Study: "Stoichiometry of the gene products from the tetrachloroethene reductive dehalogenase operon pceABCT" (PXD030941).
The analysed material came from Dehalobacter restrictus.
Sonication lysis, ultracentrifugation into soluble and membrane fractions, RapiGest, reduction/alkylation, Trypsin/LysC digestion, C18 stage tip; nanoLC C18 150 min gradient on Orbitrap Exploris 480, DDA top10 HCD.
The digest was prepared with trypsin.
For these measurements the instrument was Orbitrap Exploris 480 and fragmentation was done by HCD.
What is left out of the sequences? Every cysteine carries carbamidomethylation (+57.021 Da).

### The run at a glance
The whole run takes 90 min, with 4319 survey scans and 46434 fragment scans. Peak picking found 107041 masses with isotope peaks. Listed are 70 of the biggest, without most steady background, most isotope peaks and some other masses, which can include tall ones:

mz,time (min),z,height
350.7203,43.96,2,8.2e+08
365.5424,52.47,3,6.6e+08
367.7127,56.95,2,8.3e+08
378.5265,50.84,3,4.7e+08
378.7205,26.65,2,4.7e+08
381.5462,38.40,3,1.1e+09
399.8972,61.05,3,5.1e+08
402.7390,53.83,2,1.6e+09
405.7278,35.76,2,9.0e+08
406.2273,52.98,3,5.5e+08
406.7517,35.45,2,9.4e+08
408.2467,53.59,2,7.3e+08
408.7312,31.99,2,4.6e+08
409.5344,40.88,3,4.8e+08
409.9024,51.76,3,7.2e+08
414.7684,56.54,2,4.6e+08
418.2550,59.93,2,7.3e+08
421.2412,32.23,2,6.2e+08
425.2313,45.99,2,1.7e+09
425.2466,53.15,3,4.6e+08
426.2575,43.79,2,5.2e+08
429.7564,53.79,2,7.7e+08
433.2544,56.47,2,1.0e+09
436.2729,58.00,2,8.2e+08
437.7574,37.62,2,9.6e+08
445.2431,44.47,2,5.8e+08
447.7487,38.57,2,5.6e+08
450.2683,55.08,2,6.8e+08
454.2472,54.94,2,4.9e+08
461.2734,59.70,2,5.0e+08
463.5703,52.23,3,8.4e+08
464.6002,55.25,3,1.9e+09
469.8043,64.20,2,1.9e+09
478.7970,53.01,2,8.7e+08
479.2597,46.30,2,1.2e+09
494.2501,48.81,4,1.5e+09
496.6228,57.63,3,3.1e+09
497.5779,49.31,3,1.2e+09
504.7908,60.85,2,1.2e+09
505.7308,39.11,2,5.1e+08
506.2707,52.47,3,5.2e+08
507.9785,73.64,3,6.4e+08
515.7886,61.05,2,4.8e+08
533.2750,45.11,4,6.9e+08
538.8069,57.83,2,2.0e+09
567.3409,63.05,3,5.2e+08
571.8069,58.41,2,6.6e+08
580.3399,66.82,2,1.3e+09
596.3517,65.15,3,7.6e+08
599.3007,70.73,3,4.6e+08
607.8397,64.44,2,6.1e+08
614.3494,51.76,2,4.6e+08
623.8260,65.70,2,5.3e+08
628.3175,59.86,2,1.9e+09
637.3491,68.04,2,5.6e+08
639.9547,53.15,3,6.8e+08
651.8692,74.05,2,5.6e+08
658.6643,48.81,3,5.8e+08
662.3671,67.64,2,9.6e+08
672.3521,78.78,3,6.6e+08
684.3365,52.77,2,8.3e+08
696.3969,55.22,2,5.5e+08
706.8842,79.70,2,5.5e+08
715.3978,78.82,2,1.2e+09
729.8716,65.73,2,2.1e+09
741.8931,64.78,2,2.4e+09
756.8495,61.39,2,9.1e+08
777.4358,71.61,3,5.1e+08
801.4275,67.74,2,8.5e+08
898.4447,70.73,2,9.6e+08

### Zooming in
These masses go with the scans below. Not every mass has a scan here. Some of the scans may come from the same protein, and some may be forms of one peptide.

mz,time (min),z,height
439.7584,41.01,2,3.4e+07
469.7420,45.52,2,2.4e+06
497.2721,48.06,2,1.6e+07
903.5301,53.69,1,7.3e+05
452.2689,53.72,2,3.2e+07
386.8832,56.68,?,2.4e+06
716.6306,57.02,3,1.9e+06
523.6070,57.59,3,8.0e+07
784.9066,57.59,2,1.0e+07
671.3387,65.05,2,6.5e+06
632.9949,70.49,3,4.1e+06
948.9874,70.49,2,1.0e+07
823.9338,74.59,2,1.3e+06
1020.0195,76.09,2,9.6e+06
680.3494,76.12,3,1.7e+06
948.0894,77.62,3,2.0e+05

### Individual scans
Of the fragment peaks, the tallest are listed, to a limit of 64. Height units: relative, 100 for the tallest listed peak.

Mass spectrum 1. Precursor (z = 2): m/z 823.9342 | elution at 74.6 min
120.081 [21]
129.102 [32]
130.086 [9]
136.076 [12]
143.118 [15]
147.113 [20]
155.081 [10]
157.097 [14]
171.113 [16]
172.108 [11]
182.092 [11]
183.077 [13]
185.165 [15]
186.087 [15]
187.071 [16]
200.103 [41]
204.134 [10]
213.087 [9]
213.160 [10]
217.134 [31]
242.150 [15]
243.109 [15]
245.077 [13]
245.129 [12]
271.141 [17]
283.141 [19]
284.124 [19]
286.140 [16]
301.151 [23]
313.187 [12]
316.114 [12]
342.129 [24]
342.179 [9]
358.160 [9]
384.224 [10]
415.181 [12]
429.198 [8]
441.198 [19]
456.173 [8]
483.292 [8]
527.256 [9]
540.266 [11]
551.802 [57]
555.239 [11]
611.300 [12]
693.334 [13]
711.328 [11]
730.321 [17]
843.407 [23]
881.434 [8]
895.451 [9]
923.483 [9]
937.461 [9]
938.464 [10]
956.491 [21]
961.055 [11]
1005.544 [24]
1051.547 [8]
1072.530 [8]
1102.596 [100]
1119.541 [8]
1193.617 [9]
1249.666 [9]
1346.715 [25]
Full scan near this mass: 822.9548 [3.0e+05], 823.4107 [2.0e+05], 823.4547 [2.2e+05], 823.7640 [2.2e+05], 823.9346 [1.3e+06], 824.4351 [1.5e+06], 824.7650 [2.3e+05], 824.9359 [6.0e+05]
Sequence: QATPFPPFMQELIK, probability 90%
Peak identities: 120.081 imm(F); 129.102 y1-H2O; 130.086 y1-NH3; 147.113 y1; 172.108 a2; 182.092 b2-H2O; 183.077 b2-NH3; 200.103 b2; 283.141 b3-H2O; 284.124 b3-NH3; 301.151 b3; 342.179 internal PFP; 527.256 b5-H2O; 551.802 y9 2+; 730.321 internal PPFMQE; 1005.544 y8; 1102.596 y9; 1249.666 y10; 1346.715 y11

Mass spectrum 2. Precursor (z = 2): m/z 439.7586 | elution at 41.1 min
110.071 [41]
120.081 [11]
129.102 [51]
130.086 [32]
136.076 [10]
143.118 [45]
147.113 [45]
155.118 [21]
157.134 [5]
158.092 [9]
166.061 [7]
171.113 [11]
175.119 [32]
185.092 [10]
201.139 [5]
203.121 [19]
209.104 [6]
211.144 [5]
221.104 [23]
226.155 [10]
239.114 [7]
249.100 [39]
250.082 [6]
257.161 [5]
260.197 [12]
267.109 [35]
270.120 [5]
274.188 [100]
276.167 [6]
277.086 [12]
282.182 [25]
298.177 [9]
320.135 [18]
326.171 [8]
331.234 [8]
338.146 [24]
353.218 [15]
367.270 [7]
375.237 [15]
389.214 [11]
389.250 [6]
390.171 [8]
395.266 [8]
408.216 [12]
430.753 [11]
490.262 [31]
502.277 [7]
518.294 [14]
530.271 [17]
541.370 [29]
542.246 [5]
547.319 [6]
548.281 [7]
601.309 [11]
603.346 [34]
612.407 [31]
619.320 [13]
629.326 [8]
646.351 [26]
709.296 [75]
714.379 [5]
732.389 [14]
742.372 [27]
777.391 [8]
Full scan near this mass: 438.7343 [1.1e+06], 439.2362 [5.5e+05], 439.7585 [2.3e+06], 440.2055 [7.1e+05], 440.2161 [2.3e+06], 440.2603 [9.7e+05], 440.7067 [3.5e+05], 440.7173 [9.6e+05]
Sequence: EHAPLAIK, probability 99%
Peak identities: 110.071 imm(H); 129.102 y1-H2O; 130.086 y1-NH3; 147.113 y1; 239.114 a2; 249.100 b2-H2O; 260.197 y2; 267.109 b2; 282.182 internal APL; 320.135 b3-H2O; 331.234 y3; 338.146 b3; 353.218 internal APLA; 375.237 y7 2+; 395.266 internal PLAI; 430.753 precursor-H2O 2+; 530.271 b5-H2O; 541.370 y5; 548.281 b5; 601.309 b6-H2O; 612.407 y6; 619.320 b6
Another precursor seems to contribute: M[+15.9949]EITDVR, 2+, precursor 440.22. Ions: 175.119 y1; 274.188 y2; 277.086 b2; 389.214 y3; 390.171 b3; 490.262 y4; 603.346 y5; 732.389 y6

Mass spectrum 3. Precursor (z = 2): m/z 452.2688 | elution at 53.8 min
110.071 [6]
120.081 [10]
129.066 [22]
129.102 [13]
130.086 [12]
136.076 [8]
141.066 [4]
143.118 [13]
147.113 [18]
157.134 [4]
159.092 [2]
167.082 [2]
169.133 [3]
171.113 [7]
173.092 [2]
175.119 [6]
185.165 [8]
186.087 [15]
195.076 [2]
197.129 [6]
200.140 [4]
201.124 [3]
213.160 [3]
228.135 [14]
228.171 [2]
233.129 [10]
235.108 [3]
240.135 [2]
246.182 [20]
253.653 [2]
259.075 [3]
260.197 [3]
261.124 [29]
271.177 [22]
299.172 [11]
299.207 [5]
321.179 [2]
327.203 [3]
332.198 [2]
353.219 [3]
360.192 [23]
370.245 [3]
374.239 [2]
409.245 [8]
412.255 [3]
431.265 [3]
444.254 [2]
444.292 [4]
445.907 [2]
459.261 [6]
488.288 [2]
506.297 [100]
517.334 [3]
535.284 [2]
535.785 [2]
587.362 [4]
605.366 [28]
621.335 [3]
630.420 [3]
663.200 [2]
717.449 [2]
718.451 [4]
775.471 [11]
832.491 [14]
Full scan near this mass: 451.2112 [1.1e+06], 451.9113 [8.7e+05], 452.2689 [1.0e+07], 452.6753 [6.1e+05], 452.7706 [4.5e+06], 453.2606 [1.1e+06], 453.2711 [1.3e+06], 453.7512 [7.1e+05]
Sequence: AGGLVPYVK, probability 99%
Peak identities: 129.066 b2; 129.102 y1-H2O; 130.086 y1-NH3; 136.076 imm(Y); 143.118 internal GL-CO; 147.113 y1; 169.133 internal VP-CO; 171.113 internal GL; 185.165 internal LV-CO; 186.087 b3; 197.129 internal VP; 213.160 internal LV; 228.135 internal GGL; 228.171 y2-H2O; 233.129 internal PY-CO; 246.182 y2; 253.653 y4 2+; 261.124 internal PY; 271.177 a4; 299.172 b4; 327.203 internal GGLV; 360.192 internal VPY; 409.245 y3; 459.261 internal VPYV; 488.288 y4-H2O; 506.297 y4; 605.366 y5; 718.451 y6; 775.471 y7; 832.491 y8

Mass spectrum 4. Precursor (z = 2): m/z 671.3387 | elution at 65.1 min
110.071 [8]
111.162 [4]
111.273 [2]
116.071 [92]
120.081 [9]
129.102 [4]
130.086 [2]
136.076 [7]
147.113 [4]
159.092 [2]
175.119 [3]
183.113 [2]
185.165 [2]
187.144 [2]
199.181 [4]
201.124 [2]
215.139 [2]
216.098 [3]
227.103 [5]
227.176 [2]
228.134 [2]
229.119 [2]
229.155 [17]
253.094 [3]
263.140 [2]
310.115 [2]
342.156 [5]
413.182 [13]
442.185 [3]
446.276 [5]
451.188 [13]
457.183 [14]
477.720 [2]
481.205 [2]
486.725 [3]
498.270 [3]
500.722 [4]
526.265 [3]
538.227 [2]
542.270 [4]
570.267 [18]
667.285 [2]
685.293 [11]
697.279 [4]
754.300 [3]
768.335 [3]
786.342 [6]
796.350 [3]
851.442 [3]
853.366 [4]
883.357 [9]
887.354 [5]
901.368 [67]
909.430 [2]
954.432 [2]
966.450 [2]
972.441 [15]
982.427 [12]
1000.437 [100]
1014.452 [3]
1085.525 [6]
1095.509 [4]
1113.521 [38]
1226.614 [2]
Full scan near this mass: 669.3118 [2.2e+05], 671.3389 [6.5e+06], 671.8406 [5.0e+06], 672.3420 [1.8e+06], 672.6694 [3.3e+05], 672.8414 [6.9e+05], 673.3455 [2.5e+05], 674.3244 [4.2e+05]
Sequence: FGHDIDTDVIIP, probability 99%
Peak identities: 110.071 imm(H); 116.071 y1; 120.081 imm(F); 199.181 internal II-CO; 201.124 internal DI-CO; 227.176 internal II; 229.119 internal DI; 229.155 y2; 253.094 internal HD; 310.115 internal GHD; 342.156 b3; 442.185 b8-H2O 2+; 451.188 b8 2+; 457.183 b4; 481.205 internal HDID; 500.722 b9 2+; 542.270 a5; 570.267 b5; 667.285 b6-H2O; 685.293 b6; 768.335 b7-H2O; 786.342 b7; 883.357 b8-H2O; 901.368 b8; 972.441 a9; 982.427 b9-H2O; 1000.437 b9; 1085.525 a10; 1095.509 b10-H2O; 1113.521 b10; 1226.614 b11

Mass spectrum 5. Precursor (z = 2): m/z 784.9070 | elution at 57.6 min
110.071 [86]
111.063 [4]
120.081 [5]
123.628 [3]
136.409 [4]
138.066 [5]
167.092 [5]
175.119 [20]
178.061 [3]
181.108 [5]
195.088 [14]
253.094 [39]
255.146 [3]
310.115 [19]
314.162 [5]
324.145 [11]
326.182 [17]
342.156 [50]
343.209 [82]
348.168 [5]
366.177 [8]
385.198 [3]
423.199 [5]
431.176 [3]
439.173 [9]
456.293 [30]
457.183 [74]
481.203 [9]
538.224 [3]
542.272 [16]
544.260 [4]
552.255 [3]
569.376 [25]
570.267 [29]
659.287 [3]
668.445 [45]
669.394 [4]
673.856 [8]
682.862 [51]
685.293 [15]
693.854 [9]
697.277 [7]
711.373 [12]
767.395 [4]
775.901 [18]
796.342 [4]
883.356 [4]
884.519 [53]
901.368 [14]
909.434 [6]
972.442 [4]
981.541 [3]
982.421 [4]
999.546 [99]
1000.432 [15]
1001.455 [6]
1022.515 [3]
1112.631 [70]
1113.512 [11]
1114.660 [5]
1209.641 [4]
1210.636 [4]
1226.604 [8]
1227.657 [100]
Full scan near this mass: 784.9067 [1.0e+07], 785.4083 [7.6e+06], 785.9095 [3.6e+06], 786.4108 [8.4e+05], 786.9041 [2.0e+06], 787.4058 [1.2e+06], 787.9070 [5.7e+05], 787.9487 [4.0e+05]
Against scan 4, this peptide measures about 227.14 Da heavier. Recurring here: scan 4's b3, b4, b5, b6, b8, b9, b10 and b11. Moved by the same mass: that scan's y1 to 343.209 (y3 here), y2 to 456.293 (y4 here).
Sequence: FGHDIDTDVIIPAR, probability 99%
Peak identities: 110.071 imm(H); 120.081 imm(F); 167.092 internal GH-CO; 175.119 y1; 195.088 internal GH; 253.094 internal HD; 310.115 internal GHD; 314.162 a3; 324.145 b3-H2O; 326.182 y3-NH3; 342.156 b3; 343.209 y3; 366.177 internal HDI; 423.199 internal GHDI; 431.176 internal DTDV; 439.173 b4-H2O; 456.293 y4; 457.183 b4; 481.203 internal HDID; 542.272 a5; 552.255 b5-H2O; 569.376 y5; 570.267 b5; 668.445 y6; 673.856 y12-H2O 2+; 682.862 y12 2+; 685.293 b6; 711.373 y13 2+; 775.901 precursor-H2O 2+; 883.356 b8-H2O; 884.519 y8; 901.368 b8; 972.442 a9; 981.541 y9-H2O; 982.421 b9-H2O; 999.546 y9; 1000.432 b9; 1112.631 y10; 1113.512 b10; 1209.641 y11-H2O; 1210.636 y11-NH3; 1226.604 b11; 1227.657 y11

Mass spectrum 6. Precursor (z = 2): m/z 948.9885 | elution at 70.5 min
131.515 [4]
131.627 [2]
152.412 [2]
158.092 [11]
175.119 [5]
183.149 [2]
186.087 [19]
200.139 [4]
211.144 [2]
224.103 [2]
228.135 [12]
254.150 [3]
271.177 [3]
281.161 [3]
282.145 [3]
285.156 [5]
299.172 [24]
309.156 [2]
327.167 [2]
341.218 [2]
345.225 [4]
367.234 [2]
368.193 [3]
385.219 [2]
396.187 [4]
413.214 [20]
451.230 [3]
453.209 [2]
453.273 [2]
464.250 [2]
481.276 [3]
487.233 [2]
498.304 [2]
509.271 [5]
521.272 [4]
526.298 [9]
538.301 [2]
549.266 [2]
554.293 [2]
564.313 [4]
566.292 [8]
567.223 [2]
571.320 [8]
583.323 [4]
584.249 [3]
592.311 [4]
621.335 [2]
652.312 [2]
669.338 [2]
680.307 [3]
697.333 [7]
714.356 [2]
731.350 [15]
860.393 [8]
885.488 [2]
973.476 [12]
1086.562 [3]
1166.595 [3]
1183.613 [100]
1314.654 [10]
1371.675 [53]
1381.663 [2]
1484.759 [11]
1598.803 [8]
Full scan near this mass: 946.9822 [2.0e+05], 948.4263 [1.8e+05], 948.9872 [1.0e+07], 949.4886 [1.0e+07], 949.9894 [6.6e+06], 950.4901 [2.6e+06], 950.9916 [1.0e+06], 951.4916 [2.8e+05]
Sequence: NALNIGMPILECPEAVR, probability 99%
Peak identities: 158.092 a2; 175.119 y1; 183.149 internal PI-CO; 186.087 b2; 200.139 internal LN-CO; 211.144 internal PI; 228.135 internal LN; 271.177 a3; 281.161 b3-H2O; 282.145 b3-NH3; 285.156 internal NIG; 299.172 b3; 341.218 internal LNI; 345.225 y3; 385.219 a4; 396.187 b4-NH3; 413.214 b4; 453.273 internal PILE; 498.304 a5; 509.271 b5-NH3; 526.298 b5; 554.293 y5-NH3; 566.292 b6-NH3; 571.320 y5; 583.323 b6; 592.311 y10 2+; 697.333 b7-NH3; 714.356 b7; 731.350 y6; 860.393 y7; 973.476 y8; 1086.562 y9; 1166.595 y10-NH3; 1183.613 y10; 1314.654 y11; 1371.675 y12; 1484.759 y13; 1598.803 y14

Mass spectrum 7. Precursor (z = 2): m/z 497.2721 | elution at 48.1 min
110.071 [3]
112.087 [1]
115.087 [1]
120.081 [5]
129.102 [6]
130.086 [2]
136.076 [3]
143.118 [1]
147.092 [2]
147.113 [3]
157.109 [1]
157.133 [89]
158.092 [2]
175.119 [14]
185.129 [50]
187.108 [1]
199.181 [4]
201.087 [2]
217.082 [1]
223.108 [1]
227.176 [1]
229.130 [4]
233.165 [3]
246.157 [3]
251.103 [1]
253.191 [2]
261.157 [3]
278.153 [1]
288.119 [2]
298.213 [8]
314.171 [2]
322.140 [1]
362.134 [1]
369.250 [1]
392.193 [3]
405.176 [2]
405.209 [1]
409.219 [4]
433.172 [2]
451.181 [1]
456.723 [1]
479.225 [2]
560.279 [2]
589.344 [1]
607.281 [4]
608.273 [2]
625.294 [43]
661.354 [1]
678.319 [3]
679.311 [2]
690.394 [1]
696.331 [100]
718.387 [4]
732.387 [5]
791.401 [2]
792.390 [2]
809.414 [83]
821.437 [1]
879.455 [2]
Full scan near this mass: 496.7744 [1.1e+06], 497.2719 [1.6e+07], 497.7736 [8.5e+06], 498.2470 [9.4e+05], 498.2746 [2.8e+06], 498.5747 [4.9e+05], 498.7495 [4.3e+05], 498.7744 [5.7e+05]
Sequence: AIIAESYAR, probability 99%
Peak identities: 112.087 imm(R-NH3); 136.076 imm(Y); 157.109 y1-H2O; 157.133 a2; 158.092 y1-NH3; 175.119 y1; 185.129 b2; 199.181 internal II-CO; 201.087 internal AE; 217.082 internal ES; 223.108 internal SY-CO; 227.176 internal II; 229.130 y2-NH3; 246.157 y2; 251.103 internal SY; 288.119 internal AES; 298.213 b3; 314.171 internal IAE; 322.140 internal SYA; 369.250 b4; 392.193 y3-NH3; 405.209 y7 2+; 409.219 y3; 451.181 internal AESY; 479.225 y4-NH3; 607.281 y5-H2O; 608.273 y5-NH3; 625.294 y5; 678.319 y6-H2O; 679.311 y6-NH3; 696.331 y6; 791.401 y7-H2O; 792.390 y7-NH3; 809.414 y7

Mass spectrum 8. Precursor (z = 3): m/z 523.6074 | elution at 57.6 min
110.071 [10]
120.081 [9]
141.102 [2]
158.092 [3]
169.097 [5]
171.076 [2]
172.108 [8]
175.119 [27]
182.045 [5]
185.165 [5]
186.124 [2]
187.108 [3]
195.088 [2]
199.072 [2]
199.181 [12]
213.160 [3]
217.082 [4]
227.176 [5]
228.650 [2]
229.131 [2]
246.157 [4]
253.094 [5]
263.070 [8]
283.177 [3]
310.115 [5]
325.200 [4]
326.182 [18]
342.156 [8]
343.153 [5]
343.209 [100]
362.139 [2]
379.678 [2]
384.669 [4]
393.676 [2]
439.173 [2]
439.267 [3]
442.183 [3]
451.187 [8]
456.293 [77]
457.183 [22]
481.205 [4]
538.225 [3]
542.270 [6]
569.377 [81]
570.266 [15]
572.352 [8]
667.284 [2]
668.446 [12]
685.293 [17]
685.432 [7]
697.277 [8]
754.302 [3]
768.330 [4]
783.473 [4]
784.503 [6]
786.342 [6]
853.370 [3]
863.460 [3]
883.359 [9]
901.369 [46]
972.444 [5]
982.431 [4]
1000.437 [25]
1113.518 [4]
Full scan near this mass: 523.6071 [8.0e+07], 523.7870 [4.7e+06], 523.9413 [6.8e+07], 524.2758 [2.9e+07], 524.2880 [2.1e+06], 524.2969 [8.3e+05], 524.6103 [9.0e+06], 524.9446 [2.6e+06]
The same neutral mass as scan 5, in a different charge state and at about the same time. Shared peaks include scan 5's b8, b9, b10, y1, y3, y4, y5 and y6.
Sequence: FGHDIDTDVIIPAR, probability 99%
Peak identities: 110.071 imm(H); 120.081 imm(F); 141.102 internal PA-CO; 158.092 y1-NH3; 169.097 internal PA; 172.108 y3 2+; 175.119 y1; 185.165 internal VI-CO; 195.088 internal GH; 199.072 internal DT-H2O; 199.181 internal II-CO; 213.160 internal VI; 217.082 internal DT; 227.176 internal II; 228.650 y4 2+; 229.131 y2-NH3; 246.157 y2; 253.094 internal HD; 310.115 internal GHD; 325.200 y3-H2O; 326.182 y3-NH3; 342.156 b3; 343.153 b6 2+; 343.209 y3; 384.669 b7-H2O 2+; 393.676 b7 2+; 439.173 b4-H2O; 439.267 y4-NH3; 442.183 b8-H2O 2+; 451.187 b8 2+; 456.293 y4; 457.183 b4; 481.205 internal HDID; 542.270 a5; 569.377 y5; 570.266 b5; 667.284 b6-H2O; 668.446 y6; 685.293 b6; 768.330 b7-H2O; 783.473 y7; 786.342 b7; 883.359 b8-H2O; 901.369 b8; 972.444 a9; 982.431 b9-H2O; 1000.437 b9; 1113.518 b10
Another precursor seems to contribute: DM[+15.9949]VIGQVLR, 2+, precursor 523.79. Ions: 263.070 b2; 362.139 b3; 572.352 y5; 685.432 y6; 784.503 y7

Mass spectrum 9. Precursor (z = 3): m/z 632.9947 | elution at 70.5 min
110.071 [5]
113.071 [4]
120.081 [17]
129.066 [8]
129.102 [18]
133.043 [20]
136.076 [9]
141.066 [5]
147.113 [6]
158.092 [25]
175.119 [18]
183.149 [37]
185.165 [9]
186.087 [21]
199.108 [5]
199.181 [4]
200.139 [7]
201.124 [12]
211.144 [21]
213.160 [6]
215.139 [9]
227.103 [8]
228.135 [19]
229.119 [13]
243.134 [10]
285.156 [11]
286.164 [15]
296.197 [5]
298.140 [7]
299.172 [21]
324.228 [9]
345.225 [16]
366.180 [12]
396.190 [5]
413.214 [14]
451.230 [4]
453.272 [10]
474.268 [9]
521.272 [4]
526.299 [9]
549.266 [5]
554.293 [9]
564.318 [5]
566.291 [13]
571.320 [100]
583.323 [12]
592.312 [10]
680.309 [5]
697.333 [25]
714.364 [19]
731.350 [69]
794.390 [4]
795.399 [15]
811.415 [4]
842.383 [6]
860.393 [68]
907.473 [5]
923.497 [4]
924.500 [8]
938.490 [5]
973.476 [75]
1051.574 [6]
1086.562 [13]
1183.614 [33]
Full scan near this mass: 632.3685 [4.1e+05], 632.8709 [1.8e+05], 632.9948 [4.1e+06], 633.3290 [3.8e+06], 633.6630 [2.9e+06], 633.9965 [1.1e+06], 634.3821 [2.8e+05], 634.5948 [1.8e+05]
The same neutral mass as scan 6, in a different charge state and at about the same time. The peaks in common include that scan's y3, y5, y6, y7, y8, y9, y10 and y10 2+.
Sequence: NALNIGMPILECPEAVR, probability 99%
Peak identities: 133.043 imm(C(cam)); 158.092 a2; 175.119 y1; 183.149 internal PI-CO; 186.087 b2; 199.108 internal PE-CO; 200.139 internal LN-CO; 211.144 internal PI; 215.139 internal LE-CO; 227.103 internal PE; 228.135 internal LN; 243.134 internal LE; 285.156 internal NIG; 286.164 y5 2+; 298.140 internal PEA; 299.172 b3; 324.228 internal PIL; 345.225 y3; 366.180 y6 2+; 396.190 b4-NH3; 413.214 b4; 453.272 internal PILE; 474.268 y4; 526.299 b5; 554.293 y5-NH3; 566.291 b6-NH3; 571.320 y5; 583.323 b6; 592.312 y10 2+; 697.333 b7-NH3; 714.364 b7; 731.350 y6; 794.390 b8-NH3; 811.415 b8; 842.383 y7-H2O; 860.393 y7; 907.473 b9-NH3; 924.500 b9; 973.476 y8; 1086.562 y9; 1183.614 y10

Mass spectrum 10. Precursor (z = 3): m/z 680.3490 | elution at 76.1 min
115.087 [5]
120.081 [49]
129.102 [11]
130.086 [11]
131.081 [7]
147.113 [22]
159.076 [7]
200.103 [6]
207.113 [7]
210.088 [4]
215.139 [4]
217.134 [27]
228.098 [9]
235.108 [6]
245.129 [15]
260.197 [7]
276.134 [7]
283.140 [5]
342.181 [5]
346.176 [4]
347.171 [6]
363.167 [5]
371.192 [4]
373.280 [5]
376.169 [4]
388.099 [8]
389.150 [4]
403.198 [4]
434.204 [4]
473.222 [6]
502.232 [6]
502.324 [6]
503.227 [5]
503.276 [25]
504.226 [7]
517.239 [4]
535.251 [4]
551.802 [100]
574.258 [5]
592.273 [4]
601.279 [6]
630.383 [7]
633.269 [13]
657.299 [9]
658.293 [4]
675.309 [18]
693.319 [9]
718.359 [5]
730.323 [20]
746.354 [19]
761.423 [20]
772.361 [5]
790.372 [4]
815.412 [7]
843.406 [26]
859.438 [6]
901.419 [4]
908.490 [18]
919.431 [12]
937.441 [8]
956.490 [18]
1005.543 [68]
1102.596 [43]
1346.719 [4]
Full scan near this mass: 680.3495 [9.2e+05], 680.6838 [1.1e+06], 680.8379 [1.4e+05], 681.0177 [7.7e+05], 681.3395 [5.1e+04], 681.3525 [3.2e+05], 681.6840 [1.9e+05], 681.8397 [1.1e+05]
Compared with scan 1, this peptide measures about 392.17 Da heavier. Shared peaks include scan 1's y1, y8, y9, y9 2+ and y11. Moved by the same mass: that scan's b2 to 592.273 (b6 here), b3 to 693.319 (b7 here).
Sequence: GTSFQATPFPPFMQELIK, probability 99%
Peak identities: 120.081 imm(F); 129.102 y1-H2O; 130.086 y1-NH3; 131.081 a2; 147.113 y1; 159.076 b2; 200.103 internal QA; 207.113 internal SF-CO; 217.134 internal PF-CO; 228.098 b3-H2O; 235.108 internal SF; 245.129 internal PF; 260.197 y2; 276.134 internal FQ; 342.181 internal PFP; 346.176 internal TPF; 347.171 internal FQA; 363.167 internal SFQ; 371.192 internal QEL; 373.280 y3; 376.169 internal PFM; 389.150 internal MQE; 434.204 internal SFQA; 473.222 internal PPFM; 502.232 internal MQEL; 502.324 y4; 503.227 b5-H2O; 503.276 y8 2+; 504.226 internal PFMQ; 551.802 y9 2+; 574.258 b6-H2O; 592.273 b6; 601.279 internal PPFMQ; 630.383 y5; 633.269 internal PFMQE; 675.309 b7-H2O; 693.319 b7; 730.323 internal PPFMQE; 746.354 internal PFMQEL; 761.423 y6; 772.361 b8-H2O; 790.372 b8; 908.490 y7; 919.431 b9-H2O; 937.441 b9; 1005.543 y8; 1102.596 y9; 1346.719 y11

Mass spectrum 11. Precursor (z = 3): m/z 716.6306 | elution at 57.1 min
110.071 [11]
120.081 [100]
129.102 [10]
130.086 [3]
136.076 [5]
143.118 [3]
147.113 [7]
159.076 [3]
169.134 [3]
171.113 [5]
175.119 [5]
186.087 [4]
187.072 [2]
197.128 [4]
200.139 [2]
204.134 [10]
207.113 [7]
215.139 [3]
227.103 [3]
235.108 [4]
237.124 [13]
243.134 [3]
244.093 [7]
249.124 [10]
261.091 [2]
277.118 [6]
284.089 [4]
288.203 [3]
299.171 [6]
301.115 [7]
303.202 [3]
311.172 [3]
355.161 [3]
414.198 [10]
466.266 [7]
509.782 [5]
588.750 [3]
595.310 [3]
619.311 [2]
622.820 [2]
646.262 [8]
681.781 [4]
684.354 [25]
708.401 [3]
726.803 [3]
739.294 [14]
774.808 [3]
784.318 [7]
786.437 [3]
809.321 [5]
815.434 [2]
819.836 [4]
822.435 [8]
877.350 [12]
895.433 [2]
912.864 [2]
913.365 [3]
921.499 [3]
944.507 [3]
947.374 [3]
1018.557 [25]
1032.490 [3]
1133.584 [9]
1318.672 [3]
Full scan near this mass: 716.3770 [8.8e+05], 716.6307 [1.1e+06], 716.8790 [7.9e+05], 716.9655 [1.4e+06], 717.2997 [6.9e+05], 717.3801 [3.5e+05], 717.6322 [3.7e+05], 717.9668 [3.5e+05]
Sequence: FEPEHLAAHCMEDADASFA, probability 99%
Peak identities: 110.071 imm(H); 120.081 imm(F); 237.124 y2; 249.124 a2; 277.118 b2; 726.803 b12 2+; 784.318 b13 2+; 819.836 b14 2+; 877.350 b15 2+; 895.433 b8; 912.864 b16 2+; 913.365 b16 2+ 13C; 947.374 b17-H2O 2+; 1032.490 b9

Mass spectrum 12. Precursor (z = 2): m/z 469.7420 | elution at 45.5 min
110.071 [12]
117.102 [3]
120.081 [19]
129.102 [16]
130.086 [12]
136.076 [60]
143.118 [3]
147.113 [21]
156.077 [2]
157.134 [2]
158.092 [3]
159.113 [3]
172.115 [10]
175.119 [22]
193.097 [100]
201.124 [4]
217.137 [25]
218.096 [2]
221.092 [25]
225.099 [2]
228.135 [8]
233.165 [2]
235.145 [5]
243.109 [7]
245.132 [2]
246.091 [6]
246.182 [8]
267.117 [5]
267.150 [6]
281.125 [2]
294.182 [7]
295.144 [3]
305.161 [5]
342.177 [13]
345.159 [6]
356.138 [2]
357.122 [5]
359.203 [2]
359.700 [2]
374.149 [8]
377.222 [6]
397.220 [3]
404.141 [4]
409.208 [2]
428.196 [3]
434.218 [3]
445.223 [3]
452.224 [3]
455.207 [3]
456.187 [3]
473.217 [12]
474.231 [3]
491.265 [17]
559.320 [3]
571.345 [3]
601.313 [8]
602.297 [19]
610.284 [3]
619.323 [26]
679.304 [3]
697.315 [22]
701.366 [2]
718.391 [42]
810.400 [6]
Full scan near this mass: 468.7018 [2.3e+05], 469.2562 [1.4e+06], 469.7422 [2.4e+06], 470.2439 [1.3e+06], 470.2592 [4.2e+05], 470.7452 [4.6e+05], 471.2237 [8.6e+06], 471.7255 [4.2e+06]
Sequence: GYVQNMVK, probability 99%
Peak identities: 129.102 y1-H2O; 130.086 y1-NH3; 136.076 imm(Y); 147.113 y1; 193.097 a2; 218.096 internal NM-CO; 221.092 b2; 228.135 internal VQ; 243.109 internal QN; 246.091 internal NM; 246.182 y2; 342.177 internal VQN; 345.159 internal NMV; 359.700 y6 2+; 374.149 internal QNM; 377.222 y3; 473.217 internal VQNM; 491.265 y4; 602.297 y5-NH3; 619.323 y5; 701.366 y6-NH3; 718.391 y6

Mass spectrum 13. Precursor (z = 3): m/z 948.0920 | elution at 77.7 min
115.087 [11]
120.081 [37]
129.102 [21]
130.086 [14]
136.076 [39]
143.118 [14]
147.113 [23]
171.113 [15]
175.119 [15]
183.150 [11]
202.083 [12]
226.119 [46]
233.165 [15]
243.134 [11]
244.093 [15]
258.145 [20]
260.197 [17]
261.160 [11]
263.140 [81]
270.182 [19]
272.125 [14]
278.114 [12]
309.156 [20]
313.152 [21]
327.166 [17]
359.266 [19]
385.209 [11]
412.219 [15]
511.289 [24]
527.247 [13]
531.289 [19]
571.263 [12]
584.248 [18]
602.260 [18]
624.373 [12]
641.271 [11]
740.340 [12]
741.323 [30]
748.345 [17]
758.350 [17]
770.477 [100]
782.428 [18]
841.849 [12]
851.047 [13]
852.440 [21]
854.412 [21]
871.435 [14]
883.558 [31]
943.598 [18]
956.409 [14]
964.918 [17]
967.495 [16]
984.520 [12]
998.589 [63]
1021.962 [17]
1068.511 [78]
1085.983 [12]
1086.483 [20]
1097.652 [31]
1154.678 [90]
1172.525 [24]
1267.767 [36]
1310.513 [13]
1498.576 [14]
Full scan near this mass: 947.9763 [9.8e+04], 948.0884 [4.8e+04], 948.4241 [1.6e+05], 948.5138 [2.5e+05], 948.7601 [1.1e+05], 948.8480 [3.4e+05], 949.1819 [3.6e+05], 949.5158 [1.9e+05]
Sequence: none found
Part of the spectrum fits: ENMNLGVLLYNSEVIGVDLPNTVVLK, 3+, precursor 948.51. Ions: 147.113 y1; 244.093 b2; 260.197 y2; 359.266 y3; 602.260 b5; 758.350 b7; 770.477 y7; 871.435 b8; 883.558 y8; 984.520 b9; 998.589 y9; 1097.652 y10; 1154.678 y11; 1267.767 y12

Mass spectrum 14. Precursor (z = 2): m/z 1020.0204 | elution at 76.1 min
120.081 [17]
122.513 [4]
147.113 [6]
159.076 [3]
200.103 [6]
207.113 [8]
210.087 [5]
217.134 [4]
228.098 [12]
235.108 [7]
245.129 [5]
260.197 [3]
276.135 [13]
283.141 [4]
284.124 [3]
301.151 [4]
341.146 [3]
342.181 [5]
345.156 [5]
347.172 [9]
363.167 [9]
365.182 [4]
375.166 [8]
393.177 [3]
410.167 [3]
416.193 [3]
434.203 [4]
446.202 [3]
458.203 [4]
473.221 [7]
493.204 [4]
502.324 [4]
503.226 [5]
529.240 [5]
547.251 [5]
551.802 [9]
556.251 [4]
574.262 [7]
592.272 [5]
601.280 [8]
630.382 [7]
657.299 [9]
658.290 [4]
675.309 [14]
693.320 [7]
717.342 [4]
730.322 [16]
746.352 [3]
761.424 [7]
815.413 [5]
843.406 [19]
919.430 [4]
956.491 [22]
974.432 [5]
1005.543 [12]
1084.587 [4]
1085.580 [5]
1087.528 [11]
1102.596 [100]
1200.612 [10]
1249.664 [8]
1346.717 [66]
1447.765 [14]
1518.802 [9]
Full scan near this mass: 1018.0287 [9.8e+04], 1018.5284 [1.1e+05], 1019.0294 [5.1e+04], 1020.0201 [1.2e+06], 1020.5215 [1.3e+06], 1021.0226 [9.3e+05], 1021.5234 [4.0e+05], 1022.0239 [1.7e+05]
Same neutral mass as scan 10, in a different charge state and at about the same time. The peaks in common include that scan's y2, y4, y5, y6, y8, y9, y9 2+ and y11.
Sequence: GTSFQATPFPPFMQELIK, probability 99%
Peak identities: 120.081 imm(F); 147.113 y1; 159.076 b2; 200.103 internal QA; 207.113 internal SF-CO; 217.134 internal PF-CO; 228.098 b3-H2O; 235.108 internal SF; 245.129 internal PF; 260.197 y2; 276.135 internal FQ; 283.141 internal QAT-H2O; 301.151 internal QAT; 342.181 internal PFP; 345.156 internal SFQ-H2O; 347.172 internal FQA; 363.167 internal SFQ; 365.182 a4; 375.166 b4-H2O; 393.177 b4; 434.203 internal SFQA; 473.221 internal PPFM; 502.324 y4; 503.226 b5-H2O; 551.802 y9 2+; 574.262 b6-H2O; 592.272 b6; 601.280 internal PPFMQ; 630.382 y5; 675.309 b7-H2O; 693.320 b7; 717.342 internal PFPPFM; 730.322 internal PPFMQE; 746.352 internal PFMQEL; 761.424 y6; 815.413 y14-NH3 2+; 919.430 b9-H2O; 1005.543 y8; 1084.587 y9-H2O; 1102.596 y9; 1249.664 y10; 1346.717 y11; 1447.765 y12; 1518.802 y13

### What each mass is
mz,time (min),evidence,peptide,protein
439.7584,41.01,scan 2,EHAPLAIK,leuD
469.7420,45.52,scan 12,GYVQNMVK,-
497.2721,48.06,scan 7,AIIAESYAR,leuD
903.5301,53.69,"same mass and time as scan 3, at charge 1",AGGLVPYVK,leuD
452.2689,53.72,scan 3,AGGLVPYVK,leuD
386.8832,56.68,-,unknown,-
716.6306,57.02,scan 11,FEPEHLAAHCMEDADASFA,leuD
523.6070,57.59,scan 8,FGHDIDTDVIIPAR,leuD
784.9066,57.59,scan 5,FGHDIDTDVIIPAR,leuD
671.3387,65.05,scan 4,FGHDIDTDVIIP,leuD
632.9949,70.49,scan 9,NALNIGMPILECPEAVR,leuD
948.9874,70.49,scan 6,NALNIGMPILECPEAVR,leuD
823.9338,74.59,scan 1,QATPFPPFMQELIK,leuD
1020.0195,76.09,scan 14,GTSFQATPFPPFMQELIK,leuD
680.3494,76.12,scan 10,GTSFQATPFPPFMQELIK,leuD
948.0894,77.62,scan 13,unknown,-

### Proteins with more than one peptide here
- Scans 1, 2, 3, 4, 5, 6, 7, 8, 9, 10, 11 and 14: 9 peptides of 3-isopropylmalate dehydratase small subunit (leuD, A0A857DIL5). These scans cover residues 7-20, 25-43, 65-72, 78-86, 91-107 and 130-156 of its 162 residues.